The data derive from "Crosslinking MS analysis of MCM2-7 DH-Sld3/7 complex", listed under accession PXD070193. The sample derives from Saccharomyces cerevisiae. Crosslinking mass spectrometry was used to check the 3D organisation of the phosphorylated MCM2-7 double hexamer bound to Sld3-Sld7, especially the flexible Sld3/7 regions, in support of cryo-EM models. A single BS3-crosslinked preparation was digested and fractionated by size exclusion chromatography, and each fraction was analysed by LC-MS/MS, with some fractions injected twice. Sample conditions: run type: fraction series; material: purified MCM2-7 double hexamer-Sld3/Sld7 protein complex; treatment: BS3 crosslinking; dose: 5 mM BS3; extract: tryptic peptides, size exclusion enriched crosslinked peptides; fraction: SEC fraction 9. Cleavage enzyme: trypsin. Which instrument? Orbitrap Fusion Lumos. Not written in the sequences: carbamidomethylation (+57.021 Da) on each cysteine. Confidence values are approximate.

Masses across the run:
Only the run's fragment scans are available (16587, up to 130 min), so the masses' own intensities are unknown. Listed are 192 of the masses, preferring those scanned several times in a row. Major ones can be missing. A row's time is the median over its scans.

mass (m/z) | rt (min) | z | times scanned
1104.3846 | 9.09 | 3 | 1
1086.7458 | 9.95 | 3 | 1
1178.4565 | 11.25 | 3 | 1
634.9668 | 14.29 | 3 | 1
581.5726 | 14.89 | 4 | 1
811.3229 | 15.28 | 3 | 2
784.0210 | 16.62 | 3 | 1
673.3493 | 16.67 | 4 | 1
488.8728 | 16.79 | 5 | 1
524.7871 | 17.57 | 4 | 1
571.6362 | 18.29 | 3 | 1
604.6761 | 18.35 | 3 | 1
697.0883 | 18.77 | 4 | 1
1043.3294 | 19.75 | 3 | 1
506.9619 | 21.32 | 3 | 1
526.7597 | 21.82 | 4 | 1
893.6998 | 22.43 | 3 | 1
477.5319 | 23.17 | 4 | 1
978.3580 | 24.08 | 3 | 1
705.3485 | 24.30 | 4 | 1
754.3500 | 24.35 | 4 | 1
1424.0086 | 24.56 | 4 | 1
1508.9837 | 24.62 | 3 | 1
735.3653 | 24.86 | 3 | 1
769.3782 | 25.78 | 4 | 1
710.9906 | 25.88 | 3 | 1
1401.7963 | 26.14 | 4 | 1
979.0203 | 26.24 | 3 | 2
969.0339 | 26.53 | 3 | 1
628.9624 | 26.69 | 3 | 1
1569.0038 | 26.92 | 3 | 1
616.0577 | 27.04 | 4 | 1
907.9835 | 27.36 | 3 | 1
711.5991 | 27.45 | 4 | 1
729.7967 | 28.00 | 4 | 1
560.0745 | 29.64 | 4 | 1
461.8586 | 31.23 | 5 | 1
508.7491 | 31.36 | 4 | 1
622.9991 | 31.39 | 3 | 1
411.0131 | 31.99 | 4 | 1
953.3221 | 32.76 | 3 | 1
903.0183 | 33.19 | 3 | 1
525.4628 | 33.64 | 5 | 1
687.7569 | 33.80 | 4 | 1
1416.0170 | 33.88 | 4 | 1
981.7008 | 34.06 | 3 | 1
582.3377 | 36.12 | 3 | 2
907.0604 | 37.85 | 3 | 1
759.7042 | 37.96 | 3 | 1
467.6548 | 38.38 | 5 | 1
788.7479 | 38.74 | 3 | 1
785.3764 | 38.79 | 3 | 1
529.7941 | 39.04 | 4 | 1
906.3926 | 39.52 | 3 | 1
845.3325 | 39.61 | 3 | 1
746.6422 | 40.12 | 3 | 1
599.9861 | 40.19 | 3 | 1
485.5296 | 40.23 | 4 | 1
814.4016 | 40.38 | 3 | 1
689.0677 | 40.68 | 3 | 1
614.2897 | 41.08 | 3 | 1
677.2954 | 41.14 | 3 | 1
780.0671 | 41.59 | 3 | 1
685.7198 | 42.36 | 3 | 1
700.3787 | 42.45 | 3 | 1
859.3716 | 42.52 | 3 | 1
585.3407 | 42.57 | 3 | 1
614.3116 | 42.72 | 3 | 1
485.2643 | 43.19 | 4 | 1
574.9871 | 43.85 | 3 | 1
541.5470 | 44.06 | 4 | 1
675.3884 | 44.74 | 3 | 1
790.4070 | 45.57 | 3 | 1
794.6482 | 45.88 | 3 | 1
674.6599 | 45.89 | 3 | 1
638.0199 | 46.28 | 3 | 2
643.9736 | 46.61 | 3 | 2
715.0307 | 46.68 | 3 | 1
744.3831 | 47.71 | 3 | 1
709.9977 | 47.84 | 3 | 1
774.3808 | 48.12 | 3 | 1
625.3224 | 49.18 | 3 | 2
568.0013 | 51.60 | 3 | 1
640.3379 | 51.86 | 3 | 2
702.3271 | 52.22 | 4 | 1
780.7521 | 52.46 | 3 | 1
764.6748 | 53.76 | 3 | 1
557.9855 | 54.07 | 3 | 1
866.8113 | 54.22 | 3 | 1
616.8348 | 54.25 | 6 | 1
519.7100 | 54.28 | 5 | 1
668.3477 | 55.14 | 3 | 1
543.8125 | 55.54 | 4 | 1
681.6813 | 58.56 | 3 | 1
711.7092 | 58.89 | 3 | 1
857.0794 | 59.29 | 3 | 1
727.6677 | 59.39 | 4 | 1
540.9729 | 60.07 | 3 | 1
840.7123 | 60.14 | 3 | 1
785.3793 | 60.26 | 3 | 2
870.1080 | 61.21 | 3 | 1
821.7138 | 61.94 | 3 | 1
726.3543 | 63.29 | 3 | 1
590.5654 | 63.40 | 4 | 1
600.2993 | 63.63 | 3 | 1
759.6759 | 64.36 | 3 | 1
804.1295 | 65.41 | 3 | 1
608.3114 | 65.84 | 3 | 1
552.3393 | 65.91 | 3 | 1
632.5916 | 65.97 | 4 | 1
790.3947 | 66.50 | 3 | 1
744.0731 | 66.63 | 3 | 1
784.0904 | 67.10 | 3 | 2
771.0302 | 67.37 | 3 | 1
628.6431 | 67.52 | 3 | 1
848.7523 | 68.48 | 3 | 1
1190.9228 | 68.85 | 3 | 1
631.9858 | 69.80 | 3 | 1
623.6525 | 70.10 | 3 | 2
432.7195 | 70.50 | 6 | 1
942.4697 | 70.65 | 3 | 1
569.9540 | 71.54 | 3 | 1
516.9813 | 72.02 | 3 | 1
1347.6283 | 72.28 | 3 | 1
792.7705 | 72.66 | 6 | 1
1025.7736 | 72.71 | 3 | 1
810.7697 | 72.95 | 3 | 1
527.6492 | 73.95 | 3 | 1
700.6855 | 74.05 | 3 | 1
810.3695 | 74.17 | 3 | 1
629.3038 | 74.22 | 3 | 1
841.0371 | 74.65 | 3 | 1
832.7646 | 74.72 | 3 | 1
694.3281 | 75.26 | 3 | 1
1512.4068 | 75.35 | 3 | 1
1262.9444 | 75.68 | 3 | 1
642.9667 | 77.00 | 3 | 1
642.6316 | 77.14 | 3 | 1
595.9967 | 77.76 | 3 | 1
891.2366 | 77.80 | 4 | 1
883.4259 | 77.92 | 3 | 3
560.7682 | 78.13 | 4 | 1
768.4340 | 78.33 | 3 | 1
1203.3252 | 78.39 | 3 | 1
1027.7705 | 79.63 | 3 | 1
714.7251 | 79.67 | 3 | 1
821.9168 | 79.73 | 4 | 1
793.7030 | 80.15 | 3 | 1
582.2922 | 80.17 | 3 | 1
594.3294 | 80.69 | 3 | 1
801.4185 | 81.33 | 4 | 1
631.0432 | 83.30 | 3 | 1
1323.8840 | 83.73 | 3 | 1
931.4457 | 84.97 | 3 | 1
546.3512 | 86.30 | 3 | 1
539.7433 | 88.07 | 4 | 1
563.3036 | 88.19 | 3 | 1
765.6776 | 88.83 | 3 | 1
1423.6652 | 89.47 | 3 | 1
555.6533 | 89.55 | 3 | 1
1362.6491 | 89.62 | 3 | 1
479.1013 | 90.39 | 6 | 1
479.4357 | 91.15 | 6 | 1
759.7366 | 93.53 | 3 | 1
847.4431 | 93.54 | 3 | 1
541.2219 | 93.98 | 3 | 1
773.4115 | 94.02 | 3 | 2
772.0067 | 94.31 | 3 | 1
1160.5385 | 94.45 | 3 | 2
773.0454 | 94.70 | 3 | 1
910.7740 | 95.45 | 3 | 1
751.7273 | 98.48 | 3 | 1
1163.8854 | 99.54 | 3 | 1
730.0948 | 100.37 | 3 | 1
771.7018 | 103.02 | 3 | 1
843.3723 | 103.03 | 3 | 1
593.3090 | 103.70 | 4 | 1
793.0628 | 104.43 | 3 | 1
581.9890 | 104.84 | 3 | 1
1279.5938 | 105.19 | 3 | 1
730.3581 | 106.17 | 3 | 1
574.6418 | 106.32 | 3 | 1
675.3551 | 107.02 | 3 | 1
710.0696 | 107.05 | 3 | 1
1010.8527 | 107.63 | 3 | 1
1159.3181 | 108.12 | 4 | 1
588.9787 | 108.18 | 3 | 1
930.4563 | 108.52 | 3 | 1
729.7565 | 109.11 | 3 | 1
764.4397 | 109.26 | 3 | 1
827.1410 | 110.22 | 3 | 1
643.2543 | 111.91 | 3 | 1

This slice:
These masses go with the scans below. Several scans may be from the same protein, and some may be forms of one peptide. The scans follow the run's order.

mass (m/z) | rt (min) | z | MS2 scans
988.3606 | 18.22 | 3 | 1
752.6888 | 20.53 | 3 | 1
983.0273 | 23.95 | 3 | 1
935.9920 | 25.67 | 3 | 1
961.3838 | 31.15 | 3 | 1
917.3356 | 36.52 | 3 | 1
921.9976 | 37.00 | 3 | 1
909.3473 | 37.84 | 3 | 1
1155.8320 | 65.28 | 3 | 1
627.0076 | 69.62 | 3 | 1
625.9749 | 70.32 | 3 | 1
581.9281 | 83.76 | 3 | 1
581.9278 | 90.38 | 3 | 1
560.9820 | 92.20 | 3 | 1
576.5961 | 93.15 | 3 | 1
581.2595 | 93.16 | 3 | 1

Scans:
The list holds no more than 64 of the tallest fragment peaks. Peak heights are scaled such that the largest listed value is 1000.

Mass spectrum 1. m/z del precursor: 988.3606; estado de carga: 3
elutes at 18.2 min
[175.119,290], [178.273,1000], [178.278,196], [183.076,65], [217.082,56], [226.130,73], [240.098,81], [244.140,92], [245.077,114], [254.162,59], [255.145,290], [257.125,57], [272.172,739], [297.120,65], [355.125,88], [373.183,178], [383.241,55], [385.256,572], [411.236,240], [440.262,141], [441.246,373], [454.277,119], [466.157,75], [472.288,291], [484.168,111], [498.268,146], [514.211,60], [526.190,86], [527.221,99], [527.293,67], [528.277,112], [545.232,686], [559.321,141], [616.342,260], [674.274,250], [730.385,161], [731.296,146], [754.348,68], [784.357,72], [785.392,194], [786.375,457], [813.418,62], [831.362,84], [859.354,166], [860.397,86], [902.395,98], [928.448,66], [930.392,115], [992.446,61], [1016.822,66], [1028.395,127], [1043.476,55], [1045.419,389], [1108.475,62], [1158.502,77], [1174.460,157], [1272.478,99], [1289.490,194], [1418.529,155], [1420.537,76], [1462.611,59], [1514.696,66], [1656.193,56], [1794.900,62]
First choice: RSEGDEGQADDDEQQDDDM[Oxidation]N[Deamidated]GS[Phospho]SLPR
Match probability: 0.90
From: a variant or close relative of DNA replication licensing factor MCM6 (MCM6, P53091)
Ion assignments: 175.12 y1, 217.08 int(SE), 226.13 b2-H2O, 244.14 b2, 245.08 int(DE), 254.16 y2-H2O, 255.15 y2-NH3, 257.13 int(QQ), 272.17 y2, 373.18 b3, 385.26 y3, 454.28 y4-H2O, 472.29 y4, 514.21 b10-H2O(2+), 527.22 b5-H2O, 545.23 b5, 674.27 b6, 731.30 b7, 831.36 a8, 859.35 b8, 860.40 y8-H3PO4, 902.40 a9, 930.39 b9, 1028.40 b10-NH3, 1045.42 b10

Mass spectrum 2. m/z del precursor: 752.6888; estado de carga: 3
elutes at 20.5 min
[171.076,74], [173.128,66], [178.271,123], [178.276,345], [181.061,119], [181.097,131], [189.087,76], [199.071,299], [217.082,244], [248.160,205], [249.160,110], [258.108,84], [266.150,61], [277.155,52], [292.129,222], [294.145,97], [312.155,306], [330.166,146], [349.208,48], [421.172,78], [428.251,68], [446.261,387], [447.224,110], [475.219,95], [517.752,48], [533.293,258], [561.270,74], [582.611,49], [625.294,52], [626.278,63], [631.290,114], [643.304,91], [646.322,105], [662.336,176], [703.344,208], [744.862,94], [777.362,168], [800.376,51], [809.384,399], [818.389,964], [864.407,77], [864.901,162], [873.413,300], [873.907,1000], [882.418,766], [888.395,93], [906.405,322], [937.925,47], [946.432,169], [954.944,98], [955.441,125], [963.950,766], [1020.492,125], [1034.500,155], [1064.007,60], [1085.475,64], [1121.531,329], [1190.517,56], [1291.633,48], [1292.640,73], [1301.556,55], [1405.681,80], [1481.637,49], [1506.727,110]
First choice: ESLYQETNK[Acetyl]SKEDESPTTK
Match probability: 0.90
From: DNA replication licensing factor MCM7 (MCM7, P38132)
Ion assignments: 189.09 a2, 199.07 b2-H2O, 217.08 b2, 248.16 y2, 249.16 int(LY-CO), 258.11 int(QE), 277.16 int(LY), 292.13 int(YQ), 312.16 b3-H2O, 330.17 b3, 349.21 y3, 421.17 int(YQE), 428.25 y4-H2O, 446.26 y4, 475.22 b4-H2O, 517.75 y9(2+), 533.29 y5, 561.27 y10(2+), 646.32 y11(2+), 662.34 y6, 703.34 y12(2+), 744.86 y13-H2O(2+), 777.36 y7, 809.38 y14-H2O(2+), 818.39 y14(2+), 873.41 y15-H2O(2+), 873.91 y15-NH3(2+), 882.42 y15(2+), 888.40 y8-H2O, 906.41 y8, 954.94 y16-H2O(2+), 955.44 y16-NH3(2+), 963.95 y16(2+), 1020.49 y17(2+), 1034.50 y9, 1064.01 y18(2+), 1121.53 y10, 1291.63 y11, 1292.64 y11 13C, 1405.68 y12, 1506.73 y13

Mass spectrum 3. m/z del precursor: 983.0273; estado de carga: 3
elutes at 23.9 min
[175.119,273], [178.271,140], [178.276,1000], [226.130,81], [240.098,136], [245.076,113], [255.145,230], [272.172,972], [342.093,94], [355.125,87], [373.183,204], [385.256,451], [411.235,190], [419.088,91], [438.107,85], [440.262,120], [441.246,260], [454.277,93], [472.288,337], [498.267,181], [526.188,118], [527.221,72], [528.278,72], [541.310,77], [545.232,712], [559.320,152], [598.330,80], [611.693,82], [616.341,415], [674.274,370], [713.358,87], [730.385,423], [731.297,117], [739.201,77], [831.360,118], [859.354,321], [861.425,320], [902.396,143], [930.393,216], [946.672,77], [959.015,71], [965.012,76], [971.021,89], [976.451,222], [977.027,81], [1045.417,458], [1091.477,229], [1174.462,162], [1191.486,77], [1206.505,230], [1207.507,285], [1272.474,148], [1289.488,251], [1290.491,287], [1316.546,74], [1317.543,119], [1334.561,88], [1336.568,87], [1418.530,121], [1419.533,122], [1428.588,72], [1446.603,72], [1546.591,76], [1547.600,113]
First choice: RS[Phospho]EGDEGQ[Deamidated]ADDDEQQDDDMNGSSLPR
Match probability: 0.40
Lower-ranked matches: RS[Phospho]EGDEGQADDDEQ[Deamidated]QDDDMNGSSLPR - 0.35; RS[Phospho]EGDEGQADDDEQQDDDMNGSSLPR with an M+1 precursor - 0.10
From: a variant or close relative of DNA replication licensing factor MCM6 (MCM6, P53091)
Ion assignments (first sequence): 175.12 y1, 226.13 b2-H3PO4, 245.08 int(DE), 255.15 y2-NH3, 272.17 y2, 385.26 y3, 454.28 y4-H2O, 472.29 y4, 527.22 b5-H3PO4, 541.31 y5-H2O, 559.32 y5, 598.33 y6-H2O, 616.34 y6, 713.36 y7-NH3, 730.39 y7, 861.43 y8, 976.45 y9, 977.03 parent-H2O(3+), 1091.48 y10, 1206.51 y11, 1207.51 y11 13C, 1316.55 y12-H2O, 1317.54 y12-NH3, 1334.56 y12

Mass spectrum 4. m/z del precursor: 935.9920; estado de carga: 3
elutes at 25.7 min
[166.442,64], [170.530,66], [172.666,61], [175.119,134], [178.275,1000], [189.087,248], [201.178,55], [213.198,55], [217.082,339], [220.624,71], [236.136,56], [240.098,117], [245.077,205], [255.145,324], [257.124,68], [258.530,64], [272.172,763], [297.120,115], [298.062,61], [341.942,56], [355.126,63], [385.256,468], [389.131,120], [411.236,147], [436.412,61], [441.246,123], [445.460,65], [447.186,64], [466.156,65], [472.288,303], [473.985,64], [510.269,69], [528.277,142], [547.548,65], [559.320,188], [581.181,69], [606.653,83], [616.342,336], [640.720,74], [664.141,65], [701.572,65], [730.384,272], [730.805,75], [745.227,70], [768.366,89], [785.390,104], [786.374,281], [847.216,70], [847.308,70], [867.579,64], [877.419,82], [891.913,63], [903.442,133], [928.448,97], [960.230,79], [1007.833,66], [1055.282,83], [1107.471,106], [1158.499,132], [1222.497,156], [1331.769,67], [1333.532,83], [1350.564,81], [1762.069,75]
Compared with scan 1, the neutral mass is about 157.11 Da lighter. Shared peaks include that scan's y1, y2, y3 and y4.
First choice: S[Phospho]EGDEGQADDDEQQDDDM[Oxidation]NGSSLPR
Match probability: 0.90
From: a variant or close relative of DNA replication licensing factor MCM6 (MCM6, P53091)
Ion assignments: 175.12 y1, 255.15 y2-NH3, 257.12 int(GQA), 272.17 y2, 385.26 y3, 472.29 y4, 559.32 y5, 616.34 y6, 730.38 y7, 730.81 y13-H2O(2+), 877.42 y8, 928.45 y9-CH4SO, 1107.47 y10, 1158.50 y11-CH4SO, 1222.50 y11, 1333.53 y12-NH3, 1350.56 y12

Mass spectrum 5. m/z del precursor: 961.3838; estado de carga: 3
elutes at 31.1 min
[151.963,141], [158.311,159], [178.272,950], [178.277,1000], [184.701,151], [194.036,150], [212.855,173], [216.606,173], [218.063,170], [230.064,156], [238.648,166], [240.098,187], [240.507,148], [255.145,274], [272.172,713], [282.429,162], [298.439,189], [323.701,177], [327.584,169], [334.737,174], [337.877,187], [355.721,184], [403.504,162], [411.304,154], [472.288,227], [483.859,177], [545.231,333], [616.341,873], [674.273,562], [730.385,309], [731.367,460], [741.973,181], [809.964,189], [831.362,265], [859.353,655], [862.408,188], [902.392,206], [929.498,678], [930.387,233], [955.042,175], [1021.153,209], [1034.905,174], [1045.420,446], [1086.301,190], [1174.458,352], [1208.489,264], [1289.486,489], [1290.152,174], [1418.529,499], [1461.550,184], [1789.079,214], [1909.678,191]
Compared with scan 4, the neutral mass is about 76.18 Da heavier. Shared peaks include that scan's y2, y4, y6 and y7.
First choice: RSEGDEGQADDDEQQDDDM[Oxidation]NGSSLPR
Match probability: 0.90
From: a variant or close relative of DNA replication licensing factor MCM6 (MCM6, P53091)
Ion assignments: 255.15 y2-NH3, 272.17 y2, 472.29 y4, 545.23 b5, 616.34 y6, 674.27 b6, 730.39 y7, 831.36 a8, 859.35 b8, 902.39 a9, 930.39 b9, 1045.42 b10

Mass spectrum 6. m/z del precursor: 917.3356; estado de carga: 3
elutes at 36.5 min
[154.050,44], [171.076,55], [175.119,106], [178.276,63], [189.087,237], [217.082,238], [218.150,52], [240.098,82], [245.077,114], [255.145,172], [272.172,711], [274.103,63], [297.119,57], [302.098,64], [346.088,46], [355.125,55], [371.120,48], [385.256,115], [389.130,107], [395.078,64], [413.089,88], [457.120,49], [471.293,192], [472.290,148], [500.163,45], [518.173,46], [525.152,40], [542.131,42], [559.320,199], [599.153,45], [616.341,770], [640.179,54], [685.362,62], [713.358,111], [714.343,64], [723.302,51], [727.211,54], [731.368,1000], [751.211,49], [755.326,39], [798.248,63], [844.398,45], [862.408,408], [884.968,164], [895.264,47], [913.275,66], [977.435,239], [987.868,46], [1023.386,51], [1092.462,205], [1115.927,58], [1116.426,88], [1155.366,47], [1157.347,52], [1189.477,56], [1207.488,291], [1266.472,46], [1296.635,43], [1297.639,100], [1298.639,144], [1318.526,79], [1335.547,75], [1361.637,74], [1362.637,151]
Against scan 4, the neutral mass is about 55.97 Da lighter. The peaks in common include that scan's y1, y2, y3, y4, y5 and y6.
First choice: SEGDEGQADDDEQQDDDM[Oxidation]NGSSLPR with an aluminium ion in place of three protons (+23.958 Da); the site is not settled
Match probability: 0.90
From: a variant or close relative of DNA replication licensing factor MCM6 (MCM6, P53091)
Ion assignments: 175.12 y1, 189.09 a2, 217.08 b2, 245.08 int(DE), 255.15 y2-NH3, 272.17 y2, 274.10 b3, 302.10 int(EGD), 346.09 int(DDD), 371.12 b4-H2O, 385.26 y3, 389.13 b4, 472.29 y4, 542.13 b5, 559.32 y5, 599.15 b6, 616.34 y6, 713.36 y7-NH3, 727.21 b7, 798.25 b8, 895.26 b9-H2O, 913.28 b9

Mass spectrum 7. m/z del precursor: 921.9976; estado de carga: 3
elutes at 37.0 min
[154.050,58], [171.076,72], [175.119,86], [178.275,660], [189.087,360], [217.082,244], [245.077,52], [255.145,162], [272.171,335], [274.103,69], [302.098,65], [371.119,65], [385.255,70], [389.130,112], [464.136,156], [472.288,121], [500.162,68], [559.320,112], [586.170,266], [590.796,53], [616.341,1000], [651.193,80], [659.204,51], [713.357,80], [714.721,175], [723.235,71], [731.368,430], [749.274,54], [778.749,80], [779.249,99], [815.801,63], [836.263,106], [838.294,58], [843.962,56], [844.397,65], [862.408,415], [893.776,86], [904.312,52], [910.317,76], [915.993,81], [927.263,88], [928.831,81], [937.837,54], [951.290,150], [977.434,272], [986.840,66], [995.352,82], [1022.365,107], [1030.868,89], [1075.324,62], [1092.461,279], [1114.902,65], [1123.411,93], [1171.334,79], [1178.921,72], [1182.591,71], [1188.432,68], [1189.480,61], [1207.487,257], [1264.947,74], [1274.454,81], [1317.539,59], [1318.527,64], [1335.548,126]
First choice: SEGDEGQADDDEQQDDDM[Oxidation]NGSSLPR + a potassium ion in place of a proton (+37.956 Da) (site open)
Match probability: 0.40
Lower-ranked matches: something unlisted - 0.60
From: a variant or close relative of DNA replication licensing factor MCM6 (MCM6, P53091), if the peptide is right
Ion assignments: 175.12 y1, 189.09 a2, 217.08 b2, 255.15 y2-NH3, 272.17 y2, 274.10 b3, 302.10 int(EGD), 371.12 b4-H2O, 385.26 y3, 389.13 b4, 472.29 y4, 500.16 b5-H2O, 559.32 y5, 616.34 y6, 713.36 y7-NH3, 915.99 parent-H2O(3+), 986.84 y17-H2O(2+), 1022.37 y18-H2O(2+), 1114.90 y20-H2O(2+), 1188.43 y21(2+), 1274.45 y23(2+)

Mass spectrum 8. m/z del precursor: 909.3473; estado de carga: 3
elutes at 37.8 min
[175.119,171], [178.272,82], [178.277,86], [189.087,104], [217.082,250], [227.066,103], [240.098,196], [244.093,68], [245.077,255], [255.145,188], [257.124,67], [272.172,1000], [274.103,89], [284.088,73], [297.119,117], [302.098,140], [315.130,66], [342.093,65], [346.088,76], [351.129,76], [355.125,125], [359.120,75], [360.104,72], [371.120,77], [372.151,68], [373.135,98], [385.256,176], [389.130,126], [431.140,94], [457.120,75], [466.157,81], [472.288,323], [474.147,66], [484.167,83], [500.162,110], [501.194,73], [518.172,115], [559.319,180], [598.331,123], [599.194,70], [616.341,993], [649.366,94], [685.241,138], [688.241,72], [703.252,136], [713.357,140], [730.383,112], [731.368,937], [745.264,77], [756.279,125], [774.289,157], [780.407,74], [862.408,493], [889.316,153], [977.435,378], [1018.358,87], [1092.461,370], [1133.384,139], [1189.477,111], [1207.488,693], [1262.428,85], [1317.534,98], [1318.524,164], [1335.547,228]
Relative to scan 6, this peptide measures about 23.96 Da lighter. Recurring here: scan 6's b3, b4, y1, y2, y3, y4, y5 and y6. Moved by the same mass: scan 6's b5 to 518.17, b7 to 703.25, b8 to 774.29, b9 to 889.32.
First choice: SEGDEGQADDDEQQDDDM[Oxidation]NGSSLPR
Match probability: 0.99
From: a variant or close relative of DNA replication licensing factor MCM6 (MCM6, P53091)
Ion assignments: 175.12 y1, 189.09 a2, 217.08 b2, 227.07 int(DE-H2O), 244.09 int(QD), 245.08 int(DE), 255.15 y2-NH3, 257.12 int(QQ), 272.17 y2, 274.10 b3, 284.09 int(EGD-H2O), 297.12 int(EGQ-H2O), 302.10 int(EGD), 315.13 int(EGQ), 342.09 int(DDE-H2O), 346.09 int(DDD), 355.13 int(DEQ-H2O), 359.12 int(QDD), 360.10 int(DDE), 371.12 b4-H2O, 372.15 int(QQD), 373.14 int(DEQ), 385.26 y3, 389.13 b4, 431.14 int(EGDE), 472.29 y4, 474.15 int(QDDD), 500.16 b5-H2O, 501.19 int(DEQQ), 518.17 b5, 559.32 y5, 598.33 y6-H2O, 616.34 y6, 685.24 b7-H2O, 703.25 b7, 713.36 y7-NH3, 730.38 y7, 756.28 b8-H2O, 774.29 b8, 889.32 b9

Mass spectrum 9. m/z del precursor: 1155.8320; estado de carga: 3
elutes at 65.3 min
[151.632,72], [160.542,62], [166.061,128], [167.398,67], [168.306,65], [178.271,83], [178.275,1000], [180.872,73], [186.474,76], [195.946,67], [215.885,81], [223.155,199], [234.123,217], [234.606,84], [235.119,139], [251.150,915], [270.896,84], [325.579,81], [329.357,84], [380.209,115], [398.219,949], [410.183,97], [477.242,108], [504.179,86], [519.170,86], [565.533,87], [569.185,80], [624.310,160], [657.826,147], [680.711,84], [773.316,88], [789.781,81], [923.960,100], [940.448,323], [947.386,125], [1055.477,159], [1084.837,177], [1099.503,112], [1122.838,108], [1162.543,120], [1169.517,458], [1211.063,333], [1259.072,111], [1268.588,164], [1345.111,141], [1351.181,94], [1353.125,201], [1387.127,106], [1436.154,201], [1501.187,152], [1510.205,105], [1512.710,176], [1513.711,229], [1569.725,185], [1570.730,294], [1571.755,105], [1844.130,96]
First choice: LHFPSSS[Phospho]QPHVS[Phospho]NSQTGPFVNDSTQFSSQR with an M+2 precursor
Match probability: 0.15
Lower-ranked matches: LHFPSS[Phospho]SQPHVS[Phospho]NSQTGPFVNDSTQFSSQR with an M+2 precursor - 0.10; LHFPSS[Phospho]S[Phospho]QPHVSNSQTGPFVNDSTQFSSQR with an M+2 precursor - 0.10; LHFPSSSQPHVS[Phospho]NS[Phospho]QTGPFVNDSTQFSSQR with an M+2 precursor - 0.10; something unlisted - 0.55
From: DNA replication licensing factor MCM6 (MCM6, P53091), if the peptide is right
Ion assignments (first sequence): 223.16 a2, 251.15 b2, 380.21 b3-H2O, 398.22 b3, 477.24 y4, 624.31 y5, 940.45 y8, 1055.48 y9, 1169.52 y10, 1268.59 y11, 1512.71 y13, 1513.71 y13 13C, 1569.73 y14, 1570.73 y14 13C

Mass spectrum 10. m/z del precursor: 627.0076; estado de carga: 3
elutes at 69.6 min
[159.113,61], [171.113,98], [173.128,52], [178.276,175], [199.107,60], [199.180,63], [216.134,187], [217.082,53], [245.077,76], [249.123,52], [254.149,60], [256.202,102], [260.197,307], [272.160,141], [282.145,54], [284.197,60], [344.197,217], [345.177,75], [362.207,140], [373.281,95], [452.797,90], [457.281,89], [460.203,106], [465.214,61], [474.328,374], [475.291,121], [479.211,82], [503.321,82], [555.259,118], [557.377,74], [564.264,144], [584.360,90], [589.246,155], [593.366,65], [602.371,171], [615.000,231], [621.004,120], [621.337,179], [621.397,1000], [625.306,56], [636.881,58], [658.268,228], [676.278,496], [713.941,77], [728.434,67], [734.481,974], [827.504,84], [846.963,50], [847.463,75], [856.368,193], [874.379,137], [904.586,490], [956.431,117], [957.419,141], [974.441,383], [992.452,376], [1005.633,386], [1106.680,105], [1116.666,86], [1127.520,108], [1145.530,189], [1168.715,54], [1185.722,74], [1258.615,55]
First choice: SKEDESPTTK[Acetyl]IFTIIK
Match probability: 0.90
From: DNA replication licensing factor MCM7 (MCM7, P38132)
Ion assignments: 199.11 b2-NH3, 216.13 b2, 217.08 int(ES), 245.08 int(ED), 249.12 int(FT), 254.15 int(TK[Acetyl]-H2O), 256.20 int(K[Acetyl]I-CO), 260.20 y2, 272.16 int(TK[Acetyl]), 284.20 int(K[Acetyl]I), 344.20 int(IFT-H2O), 345.18 b3, 362.21 int(IFT), 373.28 y3, 452.80 y7(2+), 460.20 b4, 474.33 y4, 475.29 int(IFTI), 479.21 b9-H2O(2+), 503.32 y8(2+), 564.26 b10-H2O(2+), 589.25 b5, 593.37 y10-H2O(2+), 602.37 y10(2+), 621.00 parent-H2O(3+), 621.34 parent-NH3(3+), 621.40 y5, 636.88 y11-H2O(2+), 658.27 b6-H2O, 676.28 b6, 734.48 y6, 856.37 b8-H2O, 874.38 b8, 904.59 y7, 957.42 b9-H2O, 1005.63 y8, 1106.68 y9, 1127.52 b10-H2O, 1145.53 b10, 1185.72 y10-H2O, 1258.62 b11

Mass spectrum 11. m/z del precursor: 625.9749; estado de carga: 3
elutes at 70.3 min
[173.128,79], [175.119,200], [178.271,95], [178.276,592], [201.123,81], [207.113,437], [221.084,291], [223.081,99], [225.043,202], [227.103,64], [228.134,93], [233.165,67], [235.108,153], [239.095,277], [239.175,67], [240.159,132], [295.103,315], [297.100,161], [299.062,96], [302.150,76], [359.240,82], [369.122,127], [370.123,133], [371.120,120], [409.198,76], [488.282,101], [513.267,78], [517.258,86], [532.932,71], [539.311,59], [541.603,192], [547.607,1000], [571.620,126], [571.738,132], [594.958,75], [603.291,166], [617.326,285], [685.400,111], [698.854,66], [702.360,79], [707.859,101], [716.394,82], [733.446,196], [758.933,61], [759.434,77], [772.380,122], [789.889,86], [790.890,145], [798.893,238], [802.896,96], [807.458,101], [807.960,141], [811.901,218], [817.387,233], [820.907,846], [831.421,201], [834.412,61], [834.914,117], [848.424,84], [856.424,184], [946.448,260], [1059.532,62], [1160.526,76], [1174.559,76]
First choice: RLADM[Oxidation]VDIDDVEEALR
Match probability: 0.99
From: DNA replication licensing factor MCM7 (MCM7, P38132)
Ion assignments: 175.12 y1, 302.15 b5(2+), 359.24 y3, 409.20 b7(2+), 488.28 y4, 603.29 b5, 617.33 y5, 702.36 b6, 716.39 y6, 817.39 b7, 831.42 y7, 946.45 y8, 1059.53 y9, 1160.53 b10, 1174.56 y10

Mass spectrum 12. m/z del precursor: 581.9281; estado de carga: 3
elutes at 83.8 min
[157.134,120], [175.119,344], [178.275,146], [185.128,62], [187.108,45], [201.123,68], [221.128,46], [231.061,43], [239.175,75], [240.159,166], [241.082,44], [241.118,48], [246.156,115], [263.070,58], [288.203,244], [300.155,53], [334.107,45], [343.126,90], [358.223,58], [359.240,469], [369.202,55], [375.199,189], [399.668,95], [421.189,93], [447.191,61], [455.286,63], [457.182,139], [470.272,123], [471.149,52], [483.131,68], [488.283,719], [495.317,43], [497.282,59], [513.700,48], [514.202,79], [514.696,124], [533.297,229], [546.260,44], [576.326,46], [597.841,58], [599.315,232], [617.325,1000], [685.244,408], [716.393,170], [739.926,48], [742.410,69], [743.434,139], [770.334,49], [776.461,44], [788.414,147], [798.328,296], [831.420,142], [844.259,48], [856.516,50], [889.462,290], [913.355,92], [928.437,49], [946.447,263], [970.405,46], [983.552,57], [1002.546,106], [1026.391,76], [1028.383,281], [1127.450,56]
Compared with scan 11, the neutral mass is about 132.14 Da lighter. Shared peaks include scan 11's y1, y3, y4, y5, y6, y7 and y8. Moved by the same mass: scan 11's b7 to 685.24 (b6 here), b10 to 1028.38 (b9 here).
First choice: LADM[Oxidation]VDIDDVEEALR, carrying an aluminium ion in place of three protons (+23.958 Da) at an undetermined site
Match probability: 0.90
From: DNA replication licensing factor MCM7 (MCM7, P38132)
Ion assignments: 157.13 a2, 175.12 y1, 185.13 b2, 231.06 int(DD), 263.07 int(DM[Oxidation]), 288.20 y2, 300.16 b3, 334.11 int(ADM[Oxidation]), 359.24 y3, 447.19 b4, 470.27 y4-H2O, 483.13 int(D[Cation:Al]IDD), 488.28 y4, 546.26 b5, 599.32 y5-H2O, 617.33 y5, 685.24 b6, 716.39 y6, 770.33 a7, 798.33 b7, 831.42 y7, 913.36 b8, 928.44 y8-H2O, 946.45 y8, 1028.38 b9, 1127.45 b10

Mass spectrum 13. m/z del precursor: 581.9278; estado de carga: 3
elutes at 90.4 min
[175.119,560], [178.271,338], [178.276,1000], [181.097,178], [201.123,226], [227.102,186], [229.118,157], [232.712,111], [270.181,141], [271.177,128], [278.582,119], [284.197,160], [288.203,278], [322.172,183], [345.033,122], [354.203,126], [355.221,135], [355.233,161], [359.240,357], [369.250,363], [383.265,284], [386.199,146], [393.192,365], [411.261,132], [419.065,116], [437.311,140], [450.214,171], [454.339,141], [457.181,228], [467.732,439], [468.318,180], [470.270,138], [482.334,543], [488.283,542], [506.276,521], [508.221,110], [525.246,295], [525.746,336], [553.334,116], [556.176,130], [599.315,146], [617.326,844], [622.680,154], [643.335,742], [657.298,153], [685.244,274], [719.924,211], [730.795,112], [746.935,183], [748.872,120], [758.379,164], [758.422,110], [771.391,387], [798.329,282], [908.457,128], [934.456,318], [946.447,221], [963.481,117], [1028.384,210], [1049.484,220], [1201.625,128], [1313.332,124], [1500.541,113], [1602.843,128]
The same precursor as scan 12, but 7 min later. A modification may sit on another residue here, which would move the fragments between the two sites. Shared peaks include that scan's b7, b9, y1, y2, y3, y4, y5 and y8.
First choice: LADM[Oxidation]VDIDDVEEALR with an aluminium ion in place of three protons (+23.958 Da); the site is not settled
Match probability: 0.90
From: DNA replication licensing factor MCM7 (MCM7, P38132)
Ion assignments: 175.12 y1, 271.18 y2-NH3, 288.20 y2, 359.24 y3, 470.27 y4-H2O, 488.28 y4, 599.32 y5-H2O, 617.33 y5, 685.24 b6, 798.33 b7, 946.45 y8, 1028.38 b9

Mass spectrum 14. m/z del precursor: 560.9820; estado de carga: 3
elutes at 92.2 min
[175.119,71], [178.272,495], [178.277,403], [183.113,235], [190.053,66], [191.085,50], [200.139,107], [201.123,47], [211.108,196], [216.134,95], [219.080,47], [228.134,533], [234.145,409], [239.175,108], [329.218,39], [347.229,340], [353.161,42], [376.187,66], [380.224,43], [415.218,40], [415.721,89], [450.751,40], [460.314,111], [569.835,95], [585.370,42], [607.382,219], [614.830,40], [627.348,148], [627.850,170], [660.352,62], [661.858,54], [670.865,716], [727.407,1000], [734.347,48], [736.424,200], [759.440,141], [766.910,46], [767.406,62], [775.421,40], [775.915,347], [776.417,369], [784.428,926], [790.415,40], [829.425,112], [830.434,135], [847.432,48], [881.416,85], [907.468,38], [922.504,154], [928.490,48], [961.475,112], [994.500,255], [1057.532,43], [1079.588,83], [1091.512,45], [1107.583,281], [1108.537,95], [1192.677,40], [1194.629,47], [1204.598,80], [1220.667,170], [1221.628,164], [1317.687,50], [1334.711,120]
First choice: LNLSDRFVEFILSK
Match probability: 0.99
From: Origin recognition complex subunit 3 (ORC3, P54790)
Ion assignments: 183.11 int(LS-H2O), 200.14 a2, 201.12 int(LS), 211.11 b2-NH3, 216.13 y2-H2O, 228.13 b2, 234.15 y2, 329.22 y3-H2O, 347.23 y3, 376.19 int(FVE), 415.22 b7-NH3(2+), 460.31 y4, 569.84 y9(2+), 607.38 y5, 627.35 y10(2+), 627.85 y10(2+) 13C, 661.86 y11-H2O(2+), 670.87 y11(2+), 727.41 y12(2+), 736.42 y6, 775.42 y13-H2O(2+), 775.92 y13-NH3(2+), 776.42 y13-NH3(2+) 13C, 784.43 y13(2+), 829.43 b7-NH3, 928.49 b8-NH3, 1057.53 b9-NH3, 1204.60 b10-NH3, 1221.63 b10, 1317.69 b11-NH3, 1334.71 b11

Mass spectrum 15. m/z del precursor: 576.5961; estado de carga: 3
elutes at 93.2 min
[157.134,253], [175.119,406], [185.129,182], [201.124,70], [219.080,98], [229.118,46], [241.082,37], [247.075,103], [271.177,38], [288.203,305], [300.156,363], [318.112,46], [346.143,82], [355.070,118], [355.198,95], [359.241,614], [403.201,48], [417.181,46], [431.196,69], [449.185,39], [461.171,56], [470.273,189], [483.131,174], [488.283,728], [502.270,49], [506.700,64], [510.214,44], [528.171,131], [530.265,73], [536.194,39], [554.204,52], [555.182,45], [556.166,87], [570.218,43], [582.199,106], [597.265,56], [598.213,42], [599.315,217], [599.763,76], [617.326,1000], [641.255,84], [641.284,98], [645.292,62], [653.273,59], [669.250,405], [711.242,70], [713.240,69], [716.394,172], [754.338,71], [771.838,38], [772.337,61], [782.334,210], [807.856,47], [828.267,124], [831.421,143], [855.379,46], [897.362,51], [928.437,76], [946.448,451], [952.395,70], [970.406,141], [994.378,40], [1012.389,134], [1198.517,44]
Relative to scan 13, this peptide measures about 16.00 Da lighter. Shared peaks include that scan's y1, y2, y3, y4 and y5. Moved by the same mass: that scan's b9 to 1012.39.
First choice: LADMVDIDDVEEALR + an aluminium ion in place of three protons (+23.958 Da) (site open)
Match probability: 0.90
From: DNA replication licensing factor MCM7 (MCM7, P38132)
Ion assignments: 157.13 a2, 175.12 y1, 185.13 b2, 201.12 int(DI-CO), 219.08 int(DM-CO), 229.12 int(DI), 247.08 int(DM), 271.18 y2-NH3, 288.20 y2, 300.16 b3, 318.11 int(ADM), 346.14 int(DMV), 359.24 y3, 403.20 a4, 417.18 int(ADMV), 431.20 b4, 461.17 int(DMVD), 470.27 y4-H2O, 483.13 int(DID[Cation:Al]D), 488.28 y4, 502.27 a5, 530.27 b5, 599.32 y5-H2O, 599.76 y10(2+), 617.33 y5, 645.29 b6, 716.39 y6, 772.34 y13(2+), 807.86 y14(2+), 831.42 y7, 897.36 b8, 952.40 y8-H2O, 970.41 y8, 994.38 b9-H2O, 1012.39 b9, 1198.52 y10

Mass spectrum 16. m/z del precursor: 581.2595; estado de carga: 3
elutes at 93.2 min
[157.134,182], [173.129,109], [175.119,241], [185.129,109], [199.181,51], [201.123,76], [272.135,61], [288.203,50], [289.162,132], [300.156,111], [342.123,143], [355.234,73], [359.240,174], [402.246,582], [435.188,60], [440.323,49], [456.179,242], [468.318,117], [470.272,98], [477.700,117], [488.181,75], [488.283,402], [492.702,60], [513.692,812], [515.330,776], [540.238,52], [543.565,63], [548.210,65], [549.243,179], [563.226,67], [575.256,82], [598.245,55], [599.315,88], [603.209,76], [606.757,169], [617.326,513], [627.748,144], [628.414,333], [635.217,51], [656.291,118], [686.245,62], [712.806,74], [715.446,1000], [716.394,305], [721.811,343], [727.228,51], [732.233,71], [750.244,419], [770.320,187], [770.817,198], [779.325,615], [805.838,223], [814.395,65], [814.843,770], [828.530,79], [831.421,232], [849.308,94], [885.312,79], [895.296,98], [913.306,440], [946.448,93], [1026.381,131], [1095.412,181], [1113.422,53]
Compared with scan 15, the neutral mass is about 13.99 Da heavier. Shared peaks include that scan's b3, y1, y2, y3, y4, y5, y6 and y7. Moved by the same mass, divided by the ion's charge: scan 15's b9 to 1026.38, y10(2+) to 606.76, y13(2+) to 779.33, y14(2+) to 814.84.
First choice: LADMVDIDDVEEALR, carrying a calcium ion in place of two protons (+37.947 Da) at an undetermined site
Match probability: 0.90
From: DNA replication licensing factor MCM7 (MCM7, P38132)
Ion assignments: 157.13 a2, 175.12 y1, 185.13 b2, 288.20 y2, 300.16 b3, 359.24 y3, 470.27 y4-H2O, 488.28 y4, 543.57 y14(3+), 575.26 parent-H2O(3+), 598.25 y10-NH3(2+), 599.32 y5-H2O, 606.76 y10(2+), 617.33 y5, 656.29 y11(2+), 712.81 y12-H2O(2+), 716.39 y6, 721.81 y12(2+), 770.32 y13-H2O(2+), 770.82 y13-NH3(2+), 779.33 y13(2+), 805.84 y14-H2O(2+), 814.40 y7-NH3, 814.84 y14(2+), 831.42 y7, 946.45 y8, 1026.38 b9

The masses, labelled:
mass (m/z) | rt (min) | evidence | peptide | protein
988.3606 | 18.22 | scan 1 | RSEGDEGQADDDEQQDDDM[Oxidation]N[Deamidated]GS[Phospho]SLPR | a variant or close relative of MCM6
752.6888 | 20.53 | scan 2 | ESLYQETNK[Acetyl]SKEDESPTTK | MCM7
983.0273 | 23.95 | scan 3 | RS[Phospho]EGDEGQ[Deamidated]ADDDEQQDDDMNGSSLPR (uncertain) | a variant or close relative of MCM6
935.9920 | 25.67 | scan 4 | S[Phospho]EGDEGQADDDEQQDDDM[Oxidation]NGSSLPR | a variant or close relative of MCM6
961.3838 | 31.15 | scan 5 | RSEGDEGQADDDEQQDDDM[Oxidation]NGSSLPR | a variant or close relative of MCM6
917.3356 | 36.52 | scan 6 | SEGDEGQADDDEQQDDDM[Oxidation]NGSSLPR and an aluminium ion in place of three protons (+23.958 Da), position not fixed by the fragments | a variant or close relative of MCM6
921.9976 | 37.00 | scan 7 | SEGDEGQADDDEQQDDDM[Oxidation]NGSSLPR and a potassium ion in place of a proton (+37.956 Da), position not fixed by the fragments (only a guess) | a variant or close relative of MCM6, if the peptide is right
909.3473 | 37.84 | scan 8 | SEGDEGQADDDEQQDDDM[Oxidation]NGSSLPR | a variant or close relative of MCM6
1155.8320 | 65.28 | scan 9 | LHFPSSS[Phospho]QPHVS[Phospho]NSQTGPFVNDSTQFSSQR with an M+2 precursor (only a guess) | MCM6, if the peptide is right
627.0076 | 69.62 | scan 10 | SKEDESPTTK[Acetyl]IFTIIK | MCM7
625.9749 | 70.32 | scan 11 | RLADM[Oxidation]VDIDDVEEALR | MCM7
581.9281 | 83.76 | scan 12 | LADM[Oxidation]VDIDDVEEALR with an aluminium ion in place of three protons (+23.958 Da) (unlocalised) | MCM7
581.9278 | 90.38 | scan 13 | LADM[Oxidation]VDIDDVEEALR with an aluminium ion in place of three protons (+23.958 Da); the site is not settled | MCM7
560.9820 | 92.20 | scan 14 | LNLSDRFVEFILSK | ORC3
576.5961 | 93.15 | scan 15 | LADMVDIDDVEEALR and an aluminium ion in place of three protons (+23.958 Da), position not fixed by the fragments | MCM7
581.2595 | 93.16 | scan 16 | LADMVDIDDVEEALR + a calcium ion in place of two protons (+37.947 Da) (site open) | MCM7

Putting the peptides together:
- Scans 1, 3, 4, 5, 6 and 8: 2 peptides of DNA replication licensing factor MCM6 (MCM6, P53091) or of its close relatives. Scans 7 and 9 may belong here too.
- Scans 2, 10, 11, 12, 13, 15 and 16: 4 peptides of DNA replication licensing factor MCM7 (MCM7, P38132). These scans cover residues 703-718 and 725-749 of its 845 residues.